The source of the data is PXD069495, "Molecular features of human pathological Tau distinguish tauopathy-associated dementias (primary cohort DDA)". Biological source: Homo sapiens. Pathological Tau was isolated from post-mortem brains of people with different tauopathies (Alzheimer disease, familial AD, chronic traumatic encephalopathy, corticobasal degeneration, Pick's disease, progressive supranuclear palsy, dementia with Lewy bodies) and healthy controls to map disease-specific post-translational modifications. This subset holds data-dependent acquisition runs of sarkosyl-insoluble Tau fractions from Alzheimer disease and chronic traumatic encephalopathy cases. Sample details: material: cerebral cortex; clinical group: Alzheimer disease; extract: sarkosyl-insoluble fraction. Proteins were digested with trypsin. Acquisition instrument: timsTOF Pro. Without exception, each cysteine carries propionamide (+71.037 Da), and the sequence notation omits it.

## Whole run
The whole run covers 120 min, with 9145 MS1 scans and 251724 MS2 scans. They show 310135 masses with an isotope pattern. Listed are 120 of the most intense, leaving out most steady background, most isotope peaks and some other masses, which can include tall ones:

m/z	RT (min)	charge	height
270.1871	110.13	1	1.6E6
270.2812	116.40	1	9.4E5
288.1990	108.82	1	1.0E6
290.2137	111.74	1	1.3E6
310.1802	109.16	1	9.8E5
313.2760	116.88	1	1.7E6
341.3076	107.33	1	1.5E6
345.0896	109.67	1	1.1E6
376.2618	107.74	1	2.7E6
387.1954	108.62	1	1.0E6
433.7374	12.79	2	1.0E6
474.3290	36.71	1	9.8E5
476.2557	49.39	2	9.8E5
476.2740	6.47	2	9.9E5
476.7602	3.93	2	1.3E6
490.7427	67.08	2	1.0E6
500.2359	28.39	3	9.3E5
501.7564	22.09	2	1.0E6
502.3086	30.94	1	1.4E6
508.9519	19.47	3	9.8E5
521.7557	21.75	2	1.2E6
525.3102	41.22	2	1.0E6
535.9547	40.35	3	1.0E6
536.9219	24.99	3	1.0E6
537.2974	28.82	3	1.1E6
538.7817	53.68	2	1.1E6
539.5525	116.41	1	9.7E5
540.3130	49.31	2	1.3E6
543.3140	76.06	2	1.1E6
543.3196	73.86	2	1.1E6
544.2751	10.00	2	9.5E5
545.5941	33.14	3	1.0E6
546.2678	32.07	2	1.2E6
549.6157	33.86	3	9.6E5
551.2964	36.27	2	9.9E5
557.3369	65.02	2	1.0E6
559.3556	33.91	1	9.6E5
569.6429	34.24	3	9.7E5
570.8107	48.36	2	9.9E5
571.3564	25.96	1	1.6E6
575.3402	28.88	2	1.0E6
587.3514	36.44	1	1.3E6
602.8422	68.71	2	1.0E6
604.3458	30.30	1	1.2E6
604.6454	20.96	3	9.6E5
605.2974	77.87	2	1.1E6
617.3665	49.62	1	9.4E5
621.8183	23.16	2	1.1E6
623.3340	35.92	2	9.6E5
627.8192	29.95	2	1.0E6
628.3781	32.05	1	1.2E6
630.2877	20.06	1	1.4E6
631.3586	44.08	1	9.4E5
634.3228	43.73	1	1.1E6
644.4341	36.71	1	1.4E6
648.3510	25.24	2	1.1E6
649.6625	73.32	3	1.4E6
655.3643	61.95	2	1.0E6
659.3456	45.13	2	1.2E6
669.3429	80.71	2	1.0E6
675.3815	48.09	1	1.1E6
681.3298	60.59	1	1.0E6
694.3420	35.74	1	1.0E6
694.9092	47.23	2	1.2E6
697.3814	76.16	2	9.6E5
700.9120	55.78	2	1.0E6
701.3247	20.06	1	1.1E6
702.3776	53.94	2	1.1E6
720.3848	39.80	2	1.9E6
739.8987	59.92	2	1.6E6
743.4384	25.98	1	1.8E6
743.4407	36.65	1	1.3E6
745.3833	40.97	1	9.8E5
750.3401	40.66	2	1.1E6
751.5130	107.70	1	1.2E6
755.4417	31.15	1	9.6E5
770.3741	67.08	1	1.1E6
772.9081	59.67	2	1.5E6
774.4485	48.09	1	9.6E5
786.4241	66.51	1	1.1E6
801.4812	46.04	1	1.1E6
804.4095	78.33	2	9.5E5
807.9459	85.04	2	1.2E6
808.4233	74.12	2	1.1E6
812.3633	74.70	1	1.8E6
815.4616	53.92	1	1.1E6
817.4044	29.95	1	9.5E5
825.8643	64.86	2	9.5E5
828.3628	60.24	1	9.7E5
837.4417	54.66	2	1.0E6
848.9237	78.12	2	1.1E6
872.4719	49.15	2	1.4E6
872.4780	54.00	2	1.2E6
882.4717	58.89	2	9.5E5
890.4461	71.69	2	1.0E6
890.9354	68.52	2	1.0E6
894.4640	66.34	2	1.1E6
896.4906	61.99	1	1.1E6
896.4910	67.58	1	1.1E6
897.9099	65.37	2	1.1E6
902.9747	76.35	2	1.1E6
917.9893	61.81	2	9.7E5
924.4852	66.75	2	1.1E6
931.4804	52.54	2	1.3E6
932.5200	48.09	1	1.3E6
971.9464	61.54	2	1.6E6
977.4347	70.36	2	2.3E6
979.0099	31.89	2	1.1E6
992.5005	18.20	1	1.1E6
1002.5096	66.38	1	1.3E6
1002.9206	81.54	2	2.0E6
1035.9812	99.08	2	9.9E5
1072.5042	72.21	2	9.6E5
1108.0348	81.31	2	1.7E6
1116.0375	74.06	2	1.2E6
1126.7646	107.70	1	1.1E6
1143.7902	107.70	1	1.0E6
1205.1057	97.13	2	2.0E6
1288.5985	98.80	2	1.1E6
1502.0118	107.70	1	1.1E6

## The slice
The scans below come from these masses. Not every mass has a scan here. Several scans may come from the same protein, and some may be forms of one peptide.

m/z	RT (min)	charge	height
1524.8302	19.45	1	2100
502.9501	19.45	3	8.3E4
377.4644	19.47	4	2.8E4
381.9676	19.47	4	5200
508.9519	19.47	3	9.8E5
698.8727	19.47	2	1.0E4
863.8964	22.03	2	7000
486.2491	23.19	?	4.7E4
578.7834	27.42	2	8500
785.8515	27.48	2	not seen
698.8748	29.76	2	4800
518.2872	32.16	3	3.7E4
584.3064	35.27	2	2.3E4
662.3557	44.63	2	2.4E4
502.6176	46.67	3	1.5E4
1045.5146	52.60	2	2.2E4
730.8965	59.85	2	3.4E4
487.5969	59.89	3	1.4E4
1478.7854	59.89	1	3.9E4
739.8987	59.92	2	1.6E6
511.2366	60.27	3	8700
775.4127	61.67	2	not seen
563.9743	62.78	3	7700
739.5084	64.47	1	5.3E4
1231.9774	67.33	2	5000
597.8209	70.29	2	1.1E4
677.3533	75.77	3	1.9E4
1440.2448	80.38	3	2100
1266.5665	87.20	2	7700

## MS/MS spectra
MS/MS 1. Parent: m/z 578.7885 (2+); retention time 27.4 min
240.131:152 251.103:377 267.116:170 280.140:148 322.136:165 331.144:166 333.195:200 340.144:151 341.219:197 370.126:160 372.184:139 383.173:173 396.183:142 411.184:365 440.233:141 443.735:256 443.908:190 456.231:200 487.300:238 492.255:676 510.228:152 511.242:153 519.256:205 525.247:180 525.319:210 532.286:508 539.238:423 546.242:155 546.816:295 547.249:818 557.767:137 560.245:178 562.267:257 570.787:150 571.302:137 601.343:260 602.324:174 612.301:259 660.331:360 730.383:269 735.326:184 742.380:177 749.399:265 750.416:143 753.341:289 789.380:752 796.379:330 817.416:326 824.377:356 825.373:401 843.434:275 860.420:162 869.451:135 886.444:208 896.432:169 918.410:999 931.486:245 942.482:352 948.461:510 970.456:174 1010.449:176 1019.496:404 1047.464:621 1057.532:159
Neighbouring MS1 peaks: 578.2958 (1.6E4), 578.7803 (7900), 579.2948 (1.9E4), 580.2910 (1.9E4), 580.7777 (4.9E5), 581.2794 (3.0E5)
ID: HAMAQVDAWK
Estimated probability: 99%
From: Acyl-coenzyme A thioesterase 1 (ACOT1, Q86TX2) (or a close relative)
Fragment annotation: 322.136 b3-H2O | 331.144 int MAQ | 333.195 y2 | 340.144 b3 | 411.184 b4 | 511.242 a5 | 519.256 y4 | 539.238 b5 | 735.326 b7-H2O | 753.341 b7 | 796.379 a8 | 817.416 y7 | 824.377 b8 | 948.461 y8 | 1010.449 b9 | 1019.496 y9

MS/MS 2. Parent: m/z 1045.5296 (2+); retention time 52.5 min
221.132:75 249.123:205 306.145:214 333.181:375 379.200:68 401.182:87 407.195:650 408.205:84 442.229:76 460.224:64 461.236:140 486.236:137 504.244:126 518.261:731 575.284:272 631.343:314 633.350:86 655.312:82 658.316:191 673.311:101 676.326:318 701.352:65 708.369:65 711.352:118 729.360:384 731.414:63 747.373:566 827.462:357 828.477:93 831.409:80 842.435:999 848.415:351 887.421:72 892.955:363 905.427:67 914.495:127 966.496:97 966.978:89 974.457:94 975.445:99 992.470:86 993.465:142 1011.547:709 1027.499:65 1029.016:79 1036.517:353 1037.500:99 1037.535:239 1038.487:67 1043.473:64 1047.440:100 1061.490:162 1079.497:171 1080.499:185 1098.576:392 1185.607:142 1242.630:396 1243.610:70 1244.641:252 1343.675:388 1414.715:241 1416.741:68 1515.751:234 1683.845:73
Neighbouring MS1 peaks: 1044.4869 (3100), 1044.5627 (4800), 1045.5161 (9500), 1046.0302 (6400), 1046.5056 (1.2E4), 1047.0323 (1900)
ID: SAFTPATATGSSPSPVLGQGEK
Estimated probability: 99%
From: Intersectin-1 (ITSN1, Q15811)
Fragment annotation: 249.123 int FT | 306.145 b3 | 333.181 y3 | 379.200 a4 | 407.195 b4 | 442.229 int PATAT | 461.236 y4 | 486.236 b5-H2O | 504.244 b5 | 518.261 y5 | 575.284 b6 | 631.343 y6 | 658.316 b7-H2O | 676.326 b7 | 729.360 b8-H2O | 747.373 b8 | 827.462 y8 | 842.435 y18^2 | 848.415 b9 | 887.421 b10-H2O | 892.955 y19^2 | 905.427 b10 | 914.495 y9 | 966.496 y20^2 | 974.457 b11-H2O | 992.470 b11 | 1011.547 y10 | 1036.517 parent-H2O^2 | 1061.490 b12-H2O | 1079.497 b12 | 1080.499 b12+i | 1098.576 y11 | 1185.607 y12 | 1242.630 y13 | 1343.675 y14 | 1414.715 y15 | 1515.751 y16 | 1683.845 y18

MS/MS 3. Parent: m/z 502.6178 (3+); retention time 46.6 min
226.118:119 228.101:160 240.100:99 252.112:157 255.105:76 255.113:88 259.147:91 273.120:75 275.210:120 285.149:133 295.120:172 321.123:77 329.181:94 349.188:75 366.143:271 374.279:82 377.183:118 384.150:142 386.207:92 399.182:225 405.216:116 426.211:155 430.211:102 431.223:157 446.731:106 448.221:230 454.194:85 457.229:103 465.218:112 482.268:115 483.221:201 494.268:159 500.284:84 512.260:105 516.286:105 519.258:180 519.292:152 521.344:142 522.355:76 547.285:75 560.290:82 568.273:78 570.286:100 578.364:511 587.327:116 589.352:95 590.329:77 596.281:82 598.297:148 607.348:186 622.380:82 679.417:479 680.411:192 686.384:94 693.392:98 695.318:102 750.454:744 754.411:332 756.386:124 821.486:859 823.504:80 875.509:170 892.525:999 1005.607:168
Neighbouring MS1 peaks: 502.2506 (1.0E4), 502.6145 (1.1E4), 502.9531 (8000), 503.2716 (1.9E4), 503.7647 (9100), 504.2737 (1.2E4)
ID: VEGAGSIAAATGFVKK
Estimated probability: 99%
From: Alpha-synuclein (SNCA, P37840)
Fragment annotation: 273.120 int GAGS | 275.210 y2 | 329.181 int AGSI | 374.279 y3 | 377.183 int ATGF | 405.216 int TGFV | 483.221 b6-H2O | 521.344 y4 | 578.364 y5 | 679.417 y6 | 750.454 y7 | 756.386 b9 | 821.486 y8 | 875.509 y9-NH3 | 892.525 y9 | 1005.607 y10

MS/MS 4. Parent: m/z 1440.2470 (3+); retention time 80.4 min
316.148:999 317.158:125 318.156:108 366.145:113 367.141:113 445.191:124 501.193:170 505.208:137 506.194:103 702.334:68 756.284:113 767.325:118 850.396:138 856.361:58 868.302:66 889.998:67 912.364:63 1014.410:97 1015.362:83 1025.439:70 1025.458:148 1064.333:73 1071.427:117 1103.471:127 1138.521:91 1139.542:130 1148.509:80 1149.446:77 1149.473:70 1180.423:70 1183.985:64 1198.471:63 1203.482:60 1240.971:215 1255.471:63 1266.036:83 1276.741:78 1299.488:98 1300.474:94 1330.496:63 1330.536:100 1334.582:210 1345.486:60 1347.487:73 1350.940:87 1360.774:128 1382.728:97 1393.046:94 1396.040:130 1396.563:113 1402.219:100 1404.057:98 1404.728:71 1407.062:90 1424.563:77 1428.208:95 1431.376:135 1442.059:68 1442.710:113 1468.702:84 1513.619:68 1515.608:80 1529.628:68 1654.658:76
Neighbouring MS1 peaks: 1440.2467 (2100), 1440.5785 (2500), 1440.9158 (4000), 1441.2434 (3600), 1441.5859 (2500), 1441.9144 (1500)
ID: NEEGAPQEGILEDM(+15.99)PVDPDNEAYEM(+15.99)PSEEGYQDYEPEA
Estimated probability: 90%
From: Alpha-synuclein (SNCA, P37840)
Fragment annotation: 316.148 y3 | 445.191 y4 | 501.193 b5 | 912.364 b9 | 1014.410 y8 | 1025.458 b10 | 1071.427 y9 | 1138.521 b11 | 1402.219 y37^3 | 1513.619 y13 | 1529.628 b14

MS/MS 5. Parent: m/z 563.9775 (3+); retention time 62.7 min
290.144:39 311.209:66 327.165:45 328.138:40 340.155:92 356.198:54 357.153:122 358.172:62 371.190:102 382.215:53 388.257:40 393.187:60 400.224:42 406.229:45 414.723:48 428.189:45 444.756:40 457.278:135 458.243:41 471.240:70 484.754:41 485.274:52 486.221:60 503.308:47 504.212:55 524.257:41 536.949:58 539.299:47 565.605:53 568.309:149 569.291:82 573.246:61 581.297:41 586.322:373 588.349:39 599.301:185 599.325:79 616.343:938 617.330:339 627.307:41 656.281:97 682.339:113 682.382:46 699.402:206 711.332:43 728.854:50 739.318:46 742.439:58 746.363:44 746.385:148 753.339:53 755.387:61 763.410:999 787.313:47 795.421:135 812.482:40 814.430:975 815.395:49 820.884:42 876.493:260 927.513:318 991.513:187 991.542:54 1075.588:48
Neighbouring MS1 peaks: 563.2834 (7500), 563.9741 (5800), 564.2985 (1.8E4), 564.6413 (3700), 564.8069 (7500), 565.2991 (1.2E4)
ID: SKLQEIDIFNNQLK
Estimated probability: 99%
From: Intersectin-1 (ITSN1, Q15811)
Fragment annotation: 311.209 b3-H2O | 357.153 int NNQ | 371.190 int LQE | 382.215 y6^2 | 388.257 y3 | 457.278 b4 | 485.274 y4-NH3 | 486.221 int QEID | 568.309 b5-H2O | 569.291 b5-NH3 | 586.322 b5 | 599.325 y5-NH3 | 616.343 y5 | 617.330 y10^2 | 682.382 b6-NH3 | 699.402 b6 | 746.385 y6-NH3 | 763.410 y6 | 814.430 b7 | 876.493 y7 | 927.513 b8 | 991.513 y8

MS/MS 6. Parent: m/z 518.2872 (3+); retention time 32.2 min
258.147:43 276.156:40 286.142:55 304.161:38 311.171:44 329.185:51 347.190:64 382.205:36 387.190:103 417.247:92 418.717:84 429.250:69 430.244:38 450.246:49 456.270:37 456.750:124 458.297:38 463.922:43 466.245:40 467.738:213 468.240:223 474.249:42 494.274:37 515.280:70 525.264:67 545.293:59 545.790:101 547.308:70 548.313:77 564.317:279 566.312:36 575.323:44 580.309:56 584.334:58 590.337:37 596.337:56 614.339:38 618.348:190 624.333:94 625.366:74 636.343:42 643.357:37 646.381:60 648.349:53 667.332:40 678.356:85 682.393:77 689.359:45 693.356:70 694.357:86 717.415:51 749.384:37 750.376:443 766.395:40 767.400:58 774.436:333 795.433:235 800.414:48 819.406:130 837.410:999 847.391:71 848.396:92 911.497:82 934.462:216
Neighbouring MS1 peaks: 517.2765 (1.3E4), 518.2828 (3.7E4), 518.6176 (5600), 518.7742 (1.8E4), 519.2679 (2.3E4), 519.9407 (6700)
ID: (+27.99)-TKEGVVHGVATVAEK
Estimated probability: 60%
Not ruled out: TK(+27.99)EGVVHGVATVAEK, 15%; T(+27.99)KEGVVHGVATVAEK, 15%
From: Alpha-synuclein (SNCA, P37840)
Fragment annotation (top candidate): 258.147 b2 | 276.156 y2 | 286.142 int EGV | 329.185 y3-H2O | 347.190 y3 | 387.190 b3 | 418.717 b8^2 | 525.264 b5-H2O | 545.293 b11-H2O^2 | 547.308 y5 | 575.323 y12-NH3^2 | 618.348 y6 | 624.333 b6-H2O | 648.349 y13^2 | 717.415 y7 | 774.436 y8 | 819.406 b8-NH3 | 911.497 y9

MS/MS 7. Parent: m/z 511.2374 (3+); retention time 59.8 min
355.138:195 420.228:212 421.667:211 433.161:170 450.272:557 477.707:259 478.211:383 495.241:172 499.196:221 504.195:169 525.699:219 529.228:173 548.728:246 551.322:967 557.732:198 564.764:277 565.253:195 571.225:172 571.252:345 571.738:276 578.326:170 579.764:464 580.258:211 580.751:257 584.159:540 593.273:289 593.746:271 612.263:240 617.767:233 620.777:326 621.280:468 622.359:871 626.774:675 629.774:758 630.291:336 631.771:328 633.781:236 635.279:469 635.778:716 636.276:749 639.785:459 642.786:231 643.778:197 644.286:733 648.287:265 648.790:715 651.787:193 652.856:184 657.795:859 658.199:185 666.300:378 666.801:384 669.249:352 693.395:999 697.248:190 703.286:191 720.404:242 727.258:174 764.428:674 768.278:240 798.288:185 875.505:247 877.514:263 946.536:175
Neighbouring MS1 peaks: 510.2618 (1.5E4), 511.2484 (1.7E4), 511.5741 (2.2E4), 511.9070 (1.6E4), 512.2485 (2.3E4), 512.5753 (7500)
ID: TVEGAGSIAAATGFVK + an iron(III) ion in place of three protons (+52.911 Da) (site open)
Estimated probability: 40%
From: Alpha-synuclein (SNCA, P37840), if the peptide is right
Fragment annotation: 450.272 y4 | 551.322 y5 | 622.359 y6 | 666.300 y14^2 | 666.801 y14^2+i | 693.395 y7 | 764.428 y8 | 768.278 b8 | 877.514 y9 | 946.536 y10-H2O

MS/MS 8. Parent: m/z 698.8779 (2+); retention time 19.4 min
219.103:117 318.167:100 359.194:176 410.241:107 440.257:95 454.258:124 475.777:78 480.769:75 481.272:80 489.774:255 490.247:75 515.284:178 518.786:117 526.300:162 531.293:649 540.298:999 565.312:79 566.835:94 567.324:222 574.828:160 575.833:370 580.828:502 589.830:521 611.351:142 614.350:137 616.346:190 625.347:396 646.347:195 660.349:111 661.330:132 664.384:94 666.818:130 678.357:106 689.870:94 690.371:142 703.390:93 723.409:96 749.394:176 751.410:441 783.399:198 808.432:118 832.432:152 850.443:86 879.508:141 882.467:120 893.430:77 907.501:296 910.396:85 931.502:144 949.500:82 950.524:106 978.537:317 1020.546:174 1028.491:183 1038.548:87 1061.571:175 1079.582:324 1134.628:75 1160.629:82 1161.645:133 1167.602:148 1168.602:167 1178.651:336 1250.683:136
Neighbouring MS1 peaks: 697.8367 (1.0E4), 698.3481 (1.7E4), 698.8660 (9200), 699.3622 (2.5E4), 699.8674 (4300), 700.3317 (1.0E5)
ID: TKEGVVHGVATVAE
Estimated probability: 99%
From: Alpha-synuclein (SNCA, P37840)
Fragment annotation: 318.167 y3 | 359.194 b3 | 454.258 b9^2 | 480.769 b10-H2O^2 | 481.272 b10-H2O^2+i | 489.774 b10^2 | 490.247 y5 | 515.284 b5 | 531.293 b11-H2O^2 | 540.298 b11^2 | 580.828 b12-H2O^2 | 589.830 b12^2 | 614.350 b6 | 616.346 b13-H2O^2 | 625.347 b13^2 | 646.347 y7 | 689.870 parent-H2O^2 | 690.371 parent-NH3^2 | 751.410 b7 | 783.399 y8 | 808.432 b8 | 879.508 a9 | 882.467 y9 | 907.501 b9 | 978.537 b10 | 1020.546 y11-H2O | 1038.548 y11 | 1061.571 b11-H2O | 1079.582 b11 | 1160.629 b12-H2O | 1167.602 y12 | 1168.602 y12+i | 1178.651 b12

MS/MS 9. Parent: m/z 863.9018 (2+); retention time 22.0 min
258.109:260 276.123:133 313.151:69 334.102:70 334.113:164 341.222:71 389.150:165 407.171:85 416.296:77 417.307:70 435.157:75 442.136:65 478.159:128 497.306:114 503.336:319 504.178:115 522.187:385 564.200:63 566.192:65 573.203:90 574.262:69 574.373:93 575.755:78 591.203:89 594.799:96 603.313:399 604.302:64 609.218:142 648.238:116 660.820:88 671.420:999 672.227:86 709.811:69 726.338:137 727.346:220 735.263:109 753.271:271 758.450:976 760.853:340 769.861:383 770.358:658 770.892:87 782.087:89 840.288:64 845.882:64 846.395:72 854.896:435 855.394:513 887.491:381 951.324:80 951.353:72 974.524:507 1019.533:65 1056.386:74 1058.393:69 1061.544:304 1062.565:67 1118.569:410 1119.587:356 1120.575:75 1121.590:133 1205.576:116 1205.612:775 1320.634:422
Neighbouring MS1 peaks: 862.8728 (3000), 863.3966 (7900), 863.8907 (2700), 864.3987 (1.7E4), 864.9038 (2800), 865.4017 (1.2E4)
ID: STSMDSGSSESPASLKR
Estimated probability: 99%
From: Intersectin-1 (ITSN1, Q15811)
Fragment annotation: 258.109 b3-H2O | 276.123 b3 | 389.150 b4-H2O | 416.296 y3 | 435.157 int TSMD | 497.306 int PASLK | 503.336 y4 | 504.178 b5-H2O | 522.187 b5 | 574.373 y5 | 591.203 b6-H2O | 594.799 y12-NH3^2 | 603.313 y12^2 | 609.218 b6 | 648.238 b7-H2O | 660.820 y13^2 | 671.420 y6 | 726.338 y14^2 | 735.263 b8-H2O | 753.271 b8 | 758.450 y7 | 760.853 y15-H2O^2 | 769.861 y15^2 | 770.358 y15^2+i | 840.288 b9 | 854.896 parent-H2O^2 | 855.394 parent-NH3^2 | 887.491 y8 | 951.324 b10-H2O | 974.524 y9 | 1056.386 b11 | 1061.544 y10 | 1118.569 y11 | 1205.612 y12 | 1320.634 y13

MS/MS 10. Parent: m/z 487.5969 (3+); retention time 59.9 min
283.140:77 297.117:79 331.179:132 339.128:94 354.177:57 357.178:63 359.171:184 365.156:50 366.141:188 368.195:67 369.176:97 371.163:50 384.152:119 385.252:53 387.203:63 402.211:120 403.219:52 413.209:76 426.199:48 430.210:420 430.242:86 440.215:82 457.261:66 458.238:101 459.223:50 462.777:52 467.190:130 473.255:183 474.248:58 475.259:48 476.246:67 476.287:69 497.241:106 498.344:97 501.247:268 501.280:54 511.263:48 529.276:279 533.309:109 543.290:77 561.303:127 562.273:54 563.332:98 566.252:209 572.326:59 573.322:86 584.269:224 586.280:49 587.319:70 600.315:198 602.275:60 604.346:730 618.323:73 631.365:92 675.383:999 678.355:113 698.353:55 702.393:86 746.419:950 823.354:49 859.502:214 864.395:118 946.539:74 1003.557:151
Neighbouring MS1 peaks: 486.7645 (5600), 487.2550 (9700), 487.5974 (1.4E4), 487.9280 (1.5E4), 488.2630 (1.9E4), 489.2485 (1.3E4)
ID: TVEGAGSIAAAT(-18.01)GFVK
Estimated probability: 35%
From: Alpha-synuclein (SNCA, P37840), if the peptide is right
Fragment annotation: 283.140 int AAT(-18.01)G | 357.178 int VEGA | 359.171 int AT(-18.01)GF | 369.176 b4-H2O | 387.203 int T(-18.01)GFV | 440.215 b5-H2O | 497.241 b6-H2O | 533.309 y5 | 584.269 b7-H2O | 587.319 y6-NH3 | 602.275 b7 | 604.346 y6 | 675.383 y7 | 746.419 y8 | 859.502 y9 | 946.539 y10 | 1003.557 y11

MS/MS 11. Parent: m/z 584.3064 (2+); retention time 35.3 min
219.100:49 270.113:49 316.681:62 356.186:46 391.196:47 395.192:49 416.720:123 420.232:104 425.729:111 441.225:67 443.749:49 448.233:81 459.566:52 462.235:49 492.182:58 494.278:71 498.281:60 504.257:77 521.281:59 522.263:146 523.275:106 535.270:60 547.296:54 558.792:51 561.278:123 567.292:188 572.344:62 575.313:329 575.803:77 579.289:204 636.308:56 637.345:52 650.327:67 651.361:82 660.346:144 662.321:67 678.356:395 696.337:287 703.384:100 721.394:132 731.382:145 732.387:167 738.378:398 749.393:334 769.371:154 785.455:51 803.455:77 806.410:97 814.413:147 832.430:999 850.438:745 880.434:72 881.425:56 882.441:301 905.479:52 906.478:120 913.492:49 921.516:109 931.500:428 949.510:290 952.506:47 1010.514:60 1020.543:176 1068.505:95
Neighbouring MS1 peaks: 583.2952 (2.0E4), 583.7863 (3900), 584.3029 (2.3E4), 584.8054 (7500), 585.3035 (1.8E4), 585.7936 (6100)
Relative to scan 8, the neutral mass is about 229.14 Da lighter. Shifted by that mass: that scan's b7 to 522.263 (b5 here), b8 to 579.289 (b6 here), b9 to 678.356 (b7 here), b10 to 749.393 (b8 here), b11 to 850.438 (b9 here).
ID: EGVVHGVATVAE
Estimated probability: 99%
From: Alpha-synuclein (SNCA, P37840)
Fragment annotation: 219.100 y2 | 416.720 b9-H2O^2 | 425.729 b9^2 | 504.257 b5-H2O | 522.263 b5 | 561.278 b6-H2O | 579.289 b6 | 660.346 b7-H2O | 678.356 b7 | 721.394 a8 | 731.382 b8-H2O | 749.393 b8 | 832.430 b9-H2O | 850.438 b9 | 921.516 a10 | 931.500 b10-H2O | 949.510 b10 | 1020.543 b11

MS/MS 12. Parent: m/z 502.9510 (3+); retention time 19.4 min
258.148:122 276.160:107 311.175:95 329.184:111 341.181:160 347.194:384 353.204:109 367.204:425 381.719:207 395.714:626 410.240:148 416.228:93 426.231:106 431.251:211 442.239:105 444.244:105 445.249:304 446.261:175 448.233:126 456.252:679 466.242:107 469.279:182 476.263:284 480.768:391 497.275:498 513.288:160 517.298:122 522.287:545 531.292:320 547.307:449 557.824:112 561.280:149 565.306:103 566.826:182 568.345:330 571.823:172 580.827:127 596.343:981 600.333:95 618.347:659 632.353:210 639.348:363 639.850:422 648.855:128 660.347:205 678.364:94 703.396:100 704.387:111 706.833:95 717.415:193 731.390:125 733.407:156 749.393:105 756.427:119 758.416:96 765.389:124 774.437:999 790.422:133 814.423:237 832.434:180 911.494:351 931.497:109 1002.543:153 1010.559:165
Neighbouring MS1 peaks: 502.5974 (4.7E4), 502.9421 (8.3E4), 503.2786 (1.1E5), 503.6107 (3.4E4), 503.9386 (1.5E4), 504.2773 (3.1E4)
ID: TKE(-18.01)GVVHGVATVAEK
Estimated probability: 85%
From: Alpha-synuclein (SNCA, P37840)
Fragment annotation: 258.148 y2-H2O | 329.184 y3-H2O | 341.181 b3 | 347.194 y3 | 367.204 b7^2 | 395.714 b8^2 | 445.249 b9^2 | 446.261 y4 | 456.252 y9^2 | 469.279 a5 | 480.768 b10^2 | 497.275 b5 | 522.287 b11-H2O^2 | 531.292 b11^2 | 547.307 y5 | 568.345 a6 | 571.823 b12-H2O^2 | 580.827 b12^2 | 596.343 b6 | 600.333 y6-H2O | 618.347 y6 | 639.348 y13^2 | 639.850 y13^2+i | 703.396 y14^2 | 717.415 y7 | 733.407 b7 | 756.427 y8-H2O | 774.437 y8 | 790.422 b8 | 911.494 y9 | 1010.559 y10

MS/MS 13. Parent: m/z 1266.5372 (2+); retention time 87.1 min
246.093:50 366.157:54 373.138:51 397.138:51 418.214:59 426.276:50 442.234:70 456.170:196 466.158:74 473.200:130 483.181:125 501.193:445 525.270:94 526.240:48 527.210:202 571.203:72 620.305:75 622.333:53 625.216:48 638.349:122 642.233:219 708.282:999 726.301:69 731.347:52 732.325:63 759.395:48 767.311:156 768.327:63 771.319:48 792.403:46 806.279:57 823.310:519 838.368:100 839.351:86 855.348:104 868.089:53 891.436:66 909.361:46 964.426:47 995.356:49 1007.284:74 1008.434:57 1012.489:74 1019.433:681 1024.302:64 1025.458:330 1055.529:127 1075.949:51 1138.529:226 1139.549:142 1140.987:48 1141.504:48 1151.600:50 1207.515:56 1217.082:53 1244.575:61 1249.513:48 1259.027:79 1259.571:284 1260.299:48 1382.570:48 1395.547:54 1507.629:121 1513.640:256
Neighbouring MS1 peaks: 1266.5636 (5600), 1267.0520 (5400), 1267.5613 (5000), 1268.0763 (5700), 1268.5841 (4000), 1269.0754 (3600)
Against scan 4, this peptide measures about 1786.66 Da lighter. Shared peaks include scan 4's b5, b10 and b11.
ID: NEEGAPQEGILEDMPVDPDNEAY
Estimated probability: 90%
From: Alpha-synuclein (SNCA, P37840)
Fragment annotation: 373.138 b3 | 456.170 int PDNE | 473.200 a5 | 483.181 b5-H2O | 501.193 b5 | 525.270 int PQEGI | 527.210 int PDNEA | 638.349 int PQEGIL | 708.282 y6 | 726.301 b7 | 806.279 y7-NH3 | 823.310 y7 | 855.348 b8 | 1008.434 b10-NH3 | 1019.433 y9 | 1025.458 b10 | 1138.529 b11 | 1507.629 y13 | 1513.640 b14

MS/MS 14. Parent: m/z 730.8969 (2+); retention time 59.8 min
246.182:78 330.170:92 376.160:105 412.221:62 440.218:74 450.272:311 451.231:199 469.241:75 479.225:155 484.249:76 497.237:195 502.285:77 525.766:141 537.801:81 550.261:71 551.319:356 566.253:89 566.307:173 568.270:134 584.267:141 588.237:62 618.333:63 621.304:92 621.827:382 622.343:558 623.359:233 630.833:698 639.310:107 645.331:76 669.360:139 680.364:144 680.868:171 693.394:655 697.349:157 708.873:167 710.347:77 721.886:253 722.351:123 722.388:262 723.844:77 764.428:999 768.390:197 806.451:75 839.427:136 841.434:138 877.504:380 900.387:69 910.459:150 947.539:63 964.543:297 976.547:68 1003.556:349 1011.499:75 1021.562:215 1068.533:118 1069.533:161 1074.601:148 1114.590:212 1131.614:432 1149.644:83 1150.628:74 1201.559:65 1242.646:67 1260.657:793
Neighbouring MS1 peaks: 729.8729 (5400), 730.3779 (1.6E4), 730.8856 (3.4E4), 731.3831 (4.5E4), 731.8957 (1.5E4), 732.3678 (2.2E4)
ID: unidentified

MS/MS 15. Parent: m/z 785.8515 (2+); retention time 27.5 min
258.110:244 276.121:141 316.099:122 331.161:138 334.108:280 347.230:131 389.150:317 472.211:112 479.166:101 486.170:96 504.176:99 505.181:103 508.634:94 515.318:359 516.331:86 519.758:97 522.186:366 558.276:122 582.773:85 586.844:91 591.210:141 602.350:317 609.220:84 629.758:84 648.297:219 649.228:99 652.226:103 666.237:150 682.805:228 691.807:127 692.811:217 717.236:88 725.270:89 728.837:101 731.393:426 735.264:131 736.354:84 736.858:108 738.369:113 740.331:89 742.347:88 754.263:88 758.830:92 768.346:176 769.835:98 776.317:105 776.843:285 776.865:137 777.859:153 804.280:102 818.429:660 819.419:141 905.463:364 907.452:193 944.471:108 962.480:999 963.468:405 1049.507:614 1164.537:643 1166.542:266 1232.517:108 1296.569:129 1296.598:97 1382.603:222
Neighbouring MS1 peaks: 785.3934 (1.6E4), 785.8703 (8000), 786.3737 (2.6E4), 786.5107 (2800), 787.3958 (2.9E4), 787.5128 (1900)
Against scan 9, this peptide measures about 156.10 Da lighter. The peaks in common include that scan's b3, b5 and b6. Moved by the same mass: scan 9's y4 to 347.230 (y3 here), y6 to 515.318 (y5 here), y7 to 602.350 (y6 here), y8 to 731.393 (y7 here), y9 to 818.429 (y8 here).
ID: STSMDSGSSESPASLK
Estimated probability: 99%
From: Intersectin-1 (ITSN1, Q15811)
Fragment annotation: 258.110 b3-H2O | 276.121 b3 | 316.099 int SMD-H2O | 334.108 int SMD | 347.230 y3 | 389.150 b4-H2O | 504.176 b5-H2O | 515.318 y5 | 522.186 b5 | 582.773 y12^2 | 591.210 b6-H2O | 602.350 y6 | 609.220 b6 | 648.297 y13^2 | 666.237 b7 | 682.805 y14-H2O^2 | 691.807 y14^2 | 731.393 y7 | 735.264 b8-H2O | 776.843 parent-H2O^2 | 818.429 y8 | 905.463 y9 | 944.471 y10-H2O | 962.480 y10 | 1049.507 y11 | 1164.537 y12 | 1382.603 y14

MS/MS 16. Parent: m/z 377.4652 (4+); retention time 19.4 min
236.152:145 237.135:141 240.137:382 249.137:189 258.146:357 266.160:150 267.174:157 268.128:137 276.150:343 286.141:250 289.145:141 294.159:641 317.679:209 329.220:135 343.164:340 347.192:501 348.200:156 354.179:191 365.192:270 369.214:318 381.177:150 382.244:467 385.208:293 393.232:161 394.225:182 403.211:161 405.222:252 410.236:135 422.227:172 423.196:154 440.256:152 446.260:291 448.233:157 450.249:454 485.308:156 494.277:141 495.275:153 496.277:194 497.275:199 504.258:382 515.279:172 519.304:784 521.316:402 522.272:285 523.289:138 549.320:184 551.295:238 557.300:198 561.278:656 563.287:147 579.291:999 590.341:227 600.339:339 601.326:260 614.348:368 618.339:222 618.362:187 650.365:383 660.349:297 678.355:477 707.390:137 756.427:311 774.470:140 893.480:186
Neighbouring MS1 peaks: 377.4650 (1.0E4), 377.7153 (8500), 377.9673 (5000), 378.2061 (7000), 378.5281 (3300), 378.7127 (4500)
ID: TKEGVVHGVAT(-18.01)VAEK
Estimated probability: 25%
Not ruled out: T(-18.01)KEGVVHGVATVAEK, 5%
From: Alpha-synuclein (SNCA, P37840), if the peptide is right
Fragment annotation (top candidate): 249.137 b5-H2O^2 | 258.146 b5^2 | 347.192 y3 | 446.260 y4 | 497.275 b5-H2O | 515.279 b5 | 600.339 y6 | 614.348 b6 | 756.427 y8 | 893.480 y9

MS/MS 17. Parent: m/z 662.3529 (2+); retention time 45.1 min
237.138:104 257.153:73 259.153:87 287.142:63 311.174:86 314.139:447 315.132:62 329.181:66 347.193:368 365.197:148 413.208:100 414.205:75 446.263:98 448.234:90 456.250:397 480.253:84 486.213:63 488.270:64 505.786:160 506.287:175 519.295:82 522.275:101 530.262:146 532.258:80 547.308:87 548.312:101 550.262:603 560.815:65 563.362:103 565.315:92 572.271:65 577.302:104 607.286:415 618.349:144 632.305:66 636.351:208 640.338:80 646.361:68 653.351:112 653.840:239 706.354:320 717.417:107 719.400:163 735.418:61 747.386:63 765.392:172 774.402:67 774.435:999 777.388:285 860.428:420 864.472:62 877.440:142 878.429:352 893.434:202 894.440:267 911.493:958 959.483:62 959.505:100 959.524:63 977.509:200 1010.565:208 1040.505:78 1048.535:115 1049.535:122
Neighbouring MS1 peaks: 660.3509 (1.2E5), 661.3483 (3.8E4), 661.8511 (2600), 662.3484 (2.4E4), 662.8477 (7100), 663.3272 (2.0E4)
Relative to scan 12, this peptide measures about 183.14 Da lighter. Shared peaks include scan 12's y4, y5, y6, y7, y8, y9, y9^2 and y10. Shifted by that mass: scan 12's b5 to 314.139 (b3 here), b6 to 413.208 (b4 here), b7 to 550.262 (b5 here), b8 to 607.286 (b6 here).
ID: (+27.99)-EGVVHGVATVAEK
Estimated probability: 85%
From: Alpha-synuclein (SNCA, P37840)
Fragment annotation: 314.139 b3 | 329.181 y3-H2O | 347.193 y3 | 413.208 b4 | 446.263 y4 | 456.250 y9^2 | 480.253 b10-H2O^2 | 505.786 y10^2 | 506.287 y10^2+i | 532.258 b5-H2O | 547.308 y5 | 550.262 b5 | 607.286 b6 | 618.349 y6 | 653.351 parent-H2O^2 | 653.840 parent-NH3^2 | 706.354 b7 | 717.417 y7 | 774.435 y8 | 777.388 b8 | 860.428 b9-H2O | 878.429 b9 | 911.493 y9 | 959.505 b10-H2O | 977.509 b10 | 1010.565 y10 | 1048.535 b11 | 1049.535 b11+i

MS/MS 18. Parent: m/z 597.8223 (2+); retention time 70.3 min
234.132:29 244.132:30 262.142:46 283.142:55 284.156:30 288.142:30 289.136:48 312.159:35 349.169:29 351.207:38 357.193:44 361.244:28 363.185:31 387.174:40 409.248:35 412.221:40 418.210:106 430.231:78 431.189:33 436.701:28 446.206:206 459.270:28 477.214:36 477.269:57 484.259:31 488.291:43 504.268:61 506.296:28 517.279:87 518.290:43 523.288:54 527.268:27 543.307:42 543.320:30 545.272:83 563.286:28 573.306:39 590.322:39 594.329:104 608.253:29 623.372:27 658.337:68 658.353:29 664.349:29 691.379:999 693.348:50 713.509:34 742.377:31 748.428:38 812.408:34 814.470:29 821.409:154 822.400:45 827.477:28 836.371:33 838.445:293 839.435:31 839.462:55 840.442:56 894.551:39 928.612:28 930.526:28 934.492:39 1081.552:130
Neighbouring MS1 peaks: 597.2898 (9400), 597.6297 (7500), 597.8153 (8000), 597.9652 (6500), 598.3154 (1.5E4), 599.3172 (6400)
ID: IGWFPANYVK
Estimated probability: 99%
From: Intersectin-1 (ITSN1, Q15811)
Fragment annotation: 283.142 int PAN | 357.193 b3 | 409.248 y3 | 446.206 int PANY | 504.268 b4 | 523.288 y4 | 545.272 int PANYV | 594.329 y5 | 691.379 y6 | 821.409 y7-NH3 | 838.445 y7 | 1081.552 y9

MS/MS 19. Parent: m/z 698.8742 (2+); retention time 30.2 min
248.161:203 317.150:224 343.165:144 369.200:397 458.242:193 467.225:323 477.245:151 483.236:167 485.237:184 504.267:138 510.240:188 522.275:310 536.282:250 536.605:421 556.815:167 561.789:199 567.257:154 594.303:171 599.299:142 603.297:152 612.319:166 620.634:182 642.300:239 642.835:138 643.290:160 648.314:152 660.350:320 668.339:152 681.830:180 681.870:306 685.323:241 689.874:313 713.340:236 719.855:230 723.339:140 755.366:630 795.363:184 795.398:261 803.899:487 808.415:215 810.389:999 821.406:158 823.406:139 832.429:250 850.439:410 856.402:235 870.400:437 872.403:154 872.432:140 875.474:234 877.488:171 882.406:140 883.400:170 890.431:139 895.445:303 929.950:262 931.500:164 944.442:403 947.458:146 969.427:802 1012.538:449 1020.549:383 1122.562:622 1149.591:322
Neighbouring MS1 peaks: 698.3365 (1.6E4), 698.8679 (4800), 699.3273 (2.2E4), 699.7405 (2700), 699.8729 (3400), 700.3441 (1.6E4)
Relative to scan 11, the neutral mass is about 229.14 Da heavier. Recurring here: that scan's b5, b9 and b11.
ID: EGVVHGVATVAEKT
Estimated probability: 65%
From: Alpha-synuclein (SNCA, P37840), if the peptide is right
Fragment annotation: 248.161 y2 | 522.275 b5 | 660.350 b7-H2O | 689.874 parent-H2O^2 | 832.429 b9-H2O | 850.439 b9 | 875.474 y9 | 931.500 b10-H2O | 1012.538 y10 | 1020.549 b11 | 1149.591 b12

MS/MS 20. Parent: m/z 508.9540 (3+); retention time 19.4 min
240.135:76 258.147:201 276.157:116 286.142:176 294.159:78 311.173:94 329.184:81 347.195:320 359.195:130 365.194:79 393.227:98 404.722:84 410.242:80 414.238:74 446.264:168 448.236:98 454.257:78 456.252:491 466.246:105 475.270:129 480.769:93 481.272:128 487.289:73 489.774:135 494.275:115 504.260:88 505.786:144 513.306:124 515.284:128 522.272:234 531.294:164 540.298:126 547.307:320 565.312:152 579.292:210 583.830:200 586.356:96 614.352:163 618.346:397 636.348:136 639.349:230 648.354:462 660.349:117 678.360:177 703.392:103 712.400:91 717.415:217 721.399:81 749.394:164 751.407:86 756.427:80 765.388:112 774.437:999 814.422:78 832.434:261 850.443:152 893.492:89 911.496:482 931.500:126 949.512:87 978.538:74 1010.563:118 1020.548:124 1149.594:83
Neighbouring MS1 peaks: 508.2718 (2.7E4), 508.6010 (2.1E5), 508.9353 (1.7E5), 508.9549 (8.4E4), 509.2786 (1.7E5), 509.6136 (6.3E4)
Against scan 12, the neutral mass is about 18.01 Da heavier. Recurring here: that scan's y4, y5, y6, y7, y8, y9, y9^2 and y10. Shifted by that mass, divided by the ion's charge: that scan's b3 to 359.195, b5 to 515.284, b6 to 614.352, b7 to 751.407, b8^2 to 404.722.
ID: TKEGVVHGVATVAEK
Estimated probability: 99%
From: Alpha-synuclein (SNCA, P37840)
Fragment annotation: 258.147 b5^2 | 276.157 y2 | 286.142 int EGV | 294.159 int VHG | 329.184 y3-H2O | 347.195 y3 | 359.195 b3 | 365.194 int HGVA | 393.227 int GVVH | 404.722 b8^2 | 414.238 int KEGV | 446.264 y4 | 454.257 b9^2 | 456.252 y9^2 | 475.270 y14^3 | 480.769 b10-H2O^2 | 487.289 a5 | 489.774 b10^2 | 505.786 y10^2 | 515.284 b5 | 531.294 b11-H2O^2 | 540.298 b11^2 | 547.307 y5 | 583.830 y12^2 | 586.356 a6 | 614.352 b6 | 618.346 y6 | 639.349 y13-H2O^2 | 648.354 y13^2 | 703.392 y14-H2O^2 | 712.400 y14^2 | 717.415 y7 | 751.407 b7 | 756.427 y8-H2O | 774.437 y8 | 893.492 y9-H2O | 911.496 y9 | 978.538 b10 | 1010.563 y10

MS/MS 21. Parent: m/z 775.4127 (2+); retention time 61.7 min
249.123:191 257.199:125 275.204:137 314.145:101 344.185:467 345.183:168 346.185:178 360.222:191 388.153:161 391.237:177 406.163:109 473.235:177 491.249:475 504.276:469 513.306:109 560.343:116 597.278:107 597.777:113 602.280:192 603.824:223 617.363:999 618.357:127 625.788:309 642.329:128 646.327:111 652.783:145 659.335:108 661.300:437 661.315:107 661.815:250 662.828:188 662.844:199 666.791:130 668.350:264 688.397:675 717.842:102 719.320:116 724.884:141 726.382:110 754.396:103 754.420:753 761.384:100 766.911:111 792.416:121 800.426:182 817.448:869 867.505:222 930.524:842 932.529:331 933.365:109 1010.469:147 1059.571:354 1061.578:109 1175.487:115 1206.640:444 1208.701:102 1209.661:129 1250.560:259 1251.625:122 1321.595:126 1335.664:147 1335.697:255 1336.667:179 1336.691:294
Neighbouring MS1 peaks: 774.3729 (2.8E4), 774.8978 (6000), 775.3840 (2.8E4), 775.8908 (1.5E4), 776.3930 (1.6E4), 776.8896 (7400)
ID: TLEFELEALNDKK
Estimated probability: 99%
From: Intersectin-1 (ITSN1, Q15811)
Fragment annotation: 257.199 y2-H2O | 275.204 y2 | 344.185 b3 | 388.153 int EFE-H2O | 406.163 int EFE | 473.235 b4-H2O | 491.249 b4 | 504.276 y4 | 602.280 b5-H2O | 603.824 y10^2 | 617.363 y5 | 659.335 y11-H2O^2 | 668.350 y11^2 | 688.397 y6 | 724.884 y12^2 | 800.426 y7-NH3 | 817.448 y7 | 930.524 y8 | 1059.571 y9 | 1206.640 y10 | 1335.664 y11 | 1336.667 y11+i

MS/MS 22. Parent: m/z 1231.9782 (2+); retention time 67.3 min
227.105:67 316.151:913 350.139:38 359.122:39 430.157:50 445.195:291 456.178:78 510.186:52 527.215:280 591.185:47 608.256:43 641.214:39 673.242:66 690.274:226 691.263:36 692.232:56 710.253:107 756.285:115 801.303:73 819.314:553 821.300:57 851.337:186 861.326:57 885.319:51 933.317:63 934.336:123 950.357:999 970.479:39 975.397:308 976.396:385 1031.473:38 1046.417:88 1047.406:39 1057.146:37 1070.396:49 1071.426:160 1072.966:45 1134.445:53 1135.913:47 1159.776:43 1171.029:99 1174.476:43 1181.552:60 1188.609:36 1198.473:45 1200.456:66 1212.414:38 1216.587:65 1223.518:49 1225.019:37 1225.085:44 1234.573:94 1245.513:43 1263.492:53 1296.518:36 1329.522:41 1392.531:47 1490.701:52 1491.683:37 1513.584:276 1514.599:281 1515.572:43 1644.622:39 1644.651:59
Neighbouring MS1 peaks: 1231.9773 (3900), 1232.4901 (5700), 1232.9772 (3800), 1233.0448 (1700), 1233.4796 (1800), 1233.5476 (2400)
Relative to scan 4, the neutral mass is about 1855.78 Da lighter. The peaks in common include that scan's y3, y4 and y9.
ID: PDNEAYEMPSEEGYQDYEPEA
Estimated probability: 99%
From: Alpha-synuclein (SNCA, P37840)
Fragment annotation: 227.105 int EP | 316.151 y3 | 359.122 int DNE | 430.157 int DNEA | 445.195 y4 | 456.178 b4 | 510.186 b5-NH3 | 527.215 b5 | 608.256 y5 | 673.242 b6-NH3 | 690.274 b6 | 801.303 b7-H2O | 819.314 b7 | 851.337 y7 | 933.317 b8-NH3 | 950.357 b8 | 1047.406 b9 | 1071.426 y9 | 1134.445 b10 | 1200.456 y10 | 1263.492 b11 | 1329.522 y11 | 1392.531 b12 | 1513.584 y13 | 1514.599 y13+i | 1644.651 y14

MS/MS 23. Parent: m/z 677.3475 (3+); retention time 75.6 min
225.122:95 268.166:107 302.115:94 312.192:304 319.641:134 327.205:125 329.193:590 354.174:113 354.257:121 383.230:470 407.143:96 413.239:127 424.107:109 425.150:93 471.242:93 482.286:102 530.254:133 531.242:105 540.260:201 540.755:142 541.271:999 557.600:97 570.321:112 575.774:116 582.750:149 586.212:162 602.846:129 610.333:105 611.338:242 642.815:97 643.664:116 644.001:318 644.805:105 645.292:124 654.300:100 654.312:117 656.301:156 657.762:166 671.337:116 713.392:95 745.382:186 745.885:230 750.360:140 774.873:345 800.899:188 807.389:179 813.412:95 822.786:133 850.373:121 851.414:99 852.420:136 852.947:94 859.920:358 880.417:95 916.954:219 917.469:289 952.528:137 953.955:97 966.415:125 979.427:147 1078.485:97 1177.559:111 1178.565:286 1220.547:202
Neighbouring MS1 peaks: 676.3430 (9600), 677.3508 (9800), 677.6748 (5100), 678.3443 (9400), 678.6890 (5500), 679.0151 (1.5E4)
ID: TPLAVELEVLDGHDPDPGR
Estimated probability: 99%
From: Acyl-coenzyme A thioesterase 1 (ACOT1, Q86TX2) (or a close relative)
Fragment annotation: 312.192 b3 | 329.193 y3 | 383.230 b4 | 413.239 int LAVE | 471.242 int VELE | 531.242 y10-NH3^2 | 541.271 y5 | 611.338 b6 | 643.664 y18^3 | 644.805 y12-H2O^2 | 645.292 y12-NH3^2 | 656.301 y6 | 671.337 parent-H2O^3 | 745.382 b14^2 | 745.885 b14^2+i | 774.873 y14^2 | 850.373 y8 | 851.414 b16^2 | 859.920 y16^2 | 952.528 b9 | 1078.485 y10 | 1177.559 y11

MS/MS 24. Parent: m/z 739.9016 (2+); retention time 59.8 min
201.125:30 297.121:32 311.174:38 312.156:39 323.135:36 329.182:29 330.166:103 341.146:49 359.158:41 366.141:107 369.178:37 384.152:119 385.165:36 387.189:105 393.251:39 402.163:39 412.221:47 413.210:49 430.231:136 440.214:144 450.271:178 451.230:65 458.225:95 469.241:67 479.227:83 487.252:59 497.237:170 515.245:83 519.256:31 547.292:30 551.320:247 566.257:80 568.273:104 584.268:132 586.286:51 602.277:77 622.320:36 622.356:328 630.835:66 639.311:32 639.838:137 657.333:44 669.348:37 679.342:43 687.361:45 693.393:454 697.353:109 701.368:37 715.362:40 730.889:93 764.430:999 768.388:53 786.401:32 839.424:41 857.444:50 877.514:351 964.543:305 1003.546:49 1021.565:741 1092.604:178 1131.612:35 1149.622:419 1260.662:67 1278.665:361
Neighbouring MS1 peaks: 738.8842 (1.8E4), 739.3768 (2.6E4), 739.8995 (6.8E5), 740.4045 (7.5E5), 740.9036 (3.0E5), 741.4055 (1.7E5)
ID: TVEGAGSIAAATGFVK
Estimated probability: 99%
From: Alpha-synuclein (SNCA, P37840)
Fragment annotation: 201.125 b2 | 312.156 b3-H2O | 329.182 int AGSI | 330.166 b3 | 369.178 b4-H2O | 387.189 b4 | 393.251 y3 | 430.231 a5 | 440.214 b5-H2O | 450.271 y4 | 458.225 b5 | 487.252 a6 | 497.237 b6-H2O | 515.245 b6 | 551.320 y5 | 584.268 b7-H2O | 602.277 b7 | 622.356 y6 | 630.835 y14-H2O^2 | 639.838 y14^2 | 693.393 y7 | 697.353 b8-H2O | 715.362 b8 | 730.889 parent-H2O^2 | 764.430 y8 | 768.388 b9-H2O | 786.401 b9 | 839.424 b10-H2O | 857.444 b10 | 877.514 y9 | 964.543 y10 | 1021.565 y11 | 1092.604 y12 | 1131.612 y13-H2O | 1149.622 y13 | 1260.662 y14-H2O | 1278.665 y14

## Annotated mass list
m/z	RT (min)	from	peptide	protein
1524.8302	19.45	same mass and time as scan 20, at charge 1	TKEGVVHGVATVAEK	SNCA
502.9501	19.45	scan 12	TKE(-18.01)GVVHGVATVAEK	SNCA
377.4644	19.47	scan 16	TKEGVVHGVAT(-18.01)VAEK (only a guess)	SNCA, if the peptide is right
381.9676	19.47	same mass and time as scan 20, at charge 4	TKEGVVHGVATVAEK	SNCA
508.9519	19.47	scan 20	TKEGVVHGVATVAEK	SNCA
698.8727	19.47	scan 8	TKEGVVHGVATVAE	SNCA
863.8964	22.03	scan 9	STSMDSGSSESPASLKR	ITSN1
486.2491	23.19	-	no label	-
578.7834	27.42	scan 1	HAMAQVDAWK	ACOT1 (or a close relative)
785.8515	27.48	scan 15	STSMDSGSSESPASLK	ITSN1
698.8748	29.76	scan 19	EGVVHGVATVAEKT (uncertain)	SNCA, if the peptide is right
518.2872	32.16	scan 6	(+27.99)-TKEGVVHGVATVAEK (site uncertain)	SNCA
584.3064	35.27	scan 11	EGVVHGVATVAE	SNCA
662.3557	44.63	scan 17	(+27.99)-EGVVHGVATVAEK	SNCA
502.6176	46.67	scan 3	VEGAGSIAAATGFVKK	SNCA
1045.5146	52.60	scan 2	SAFTPATATGSSPSPVLGQGEK	ITSN1
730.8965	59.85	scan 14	no label	-
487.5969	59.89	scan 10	TVEGAGSIAAAT(-18.01)GFVK (only a guess)	SNCA, if the peptide is right
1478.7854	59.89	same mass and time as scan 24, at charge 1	TVEGAGSIAAATGFVK	SNCA
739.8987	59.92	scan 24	TVEGAGSIAAATGFVK	SNCA
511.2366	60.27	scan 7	TVEGAGSIAAATGFVK and an iron(III) ion in place of three protons (+52.911 Da), position not fixed by the fragments (only a guess)	SNCA, if the peptide is right
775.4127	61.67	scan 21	TLEFELEALNDKK	ITSN1
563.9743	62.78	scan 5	SKLQEIDIFNNQLK	ITSN1
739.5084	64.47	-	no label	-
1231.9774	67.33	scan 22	PDNEAYEMPSEEGYQDYEPEA	SNCA
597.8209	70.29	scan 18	IGWFPANYVK	ITSN1
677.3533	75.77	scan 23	TPLAVELEVLDGHDPDPGR	ACOT1 (or a close relative)
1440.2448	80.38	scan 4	NEEGAPQEGILEDM(+15.99)PVDPDNEAYEM(+15.99)PSEEGYQDYEPEA	SNCA
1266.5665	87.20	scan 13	NEEGAPQEGILEDMPVDPDNEAY	SNCA

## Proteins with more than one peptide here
- Scans 1 and 23: 2 peptides of Acyl-coenzyme A thioesterase 1 (ACOT1, Q86TX2). These scans cover residues 100-118 and 391-400 of its 421 residues. Each could also come from a close relative.
- Scans 2, 5, 9, 15, 18 and 21: 6 peptides of Intersectin-1 (ITSN1, Q15811). These scans cover residues 477-489, 595-608, 891-912, 976-992 and 1125-1134 of its 1721 residues.
- Scans 3, 4, 6, 8, 11, 12, 13, 17, 20, 22 and 24: 9 peptides of Alpha-synuclein (SNCA, P37840). These scans cover residues 44-58, 81-97 and 103-140 of its 140 residues. Scans 7, 10, 16 and 19 may belong here too.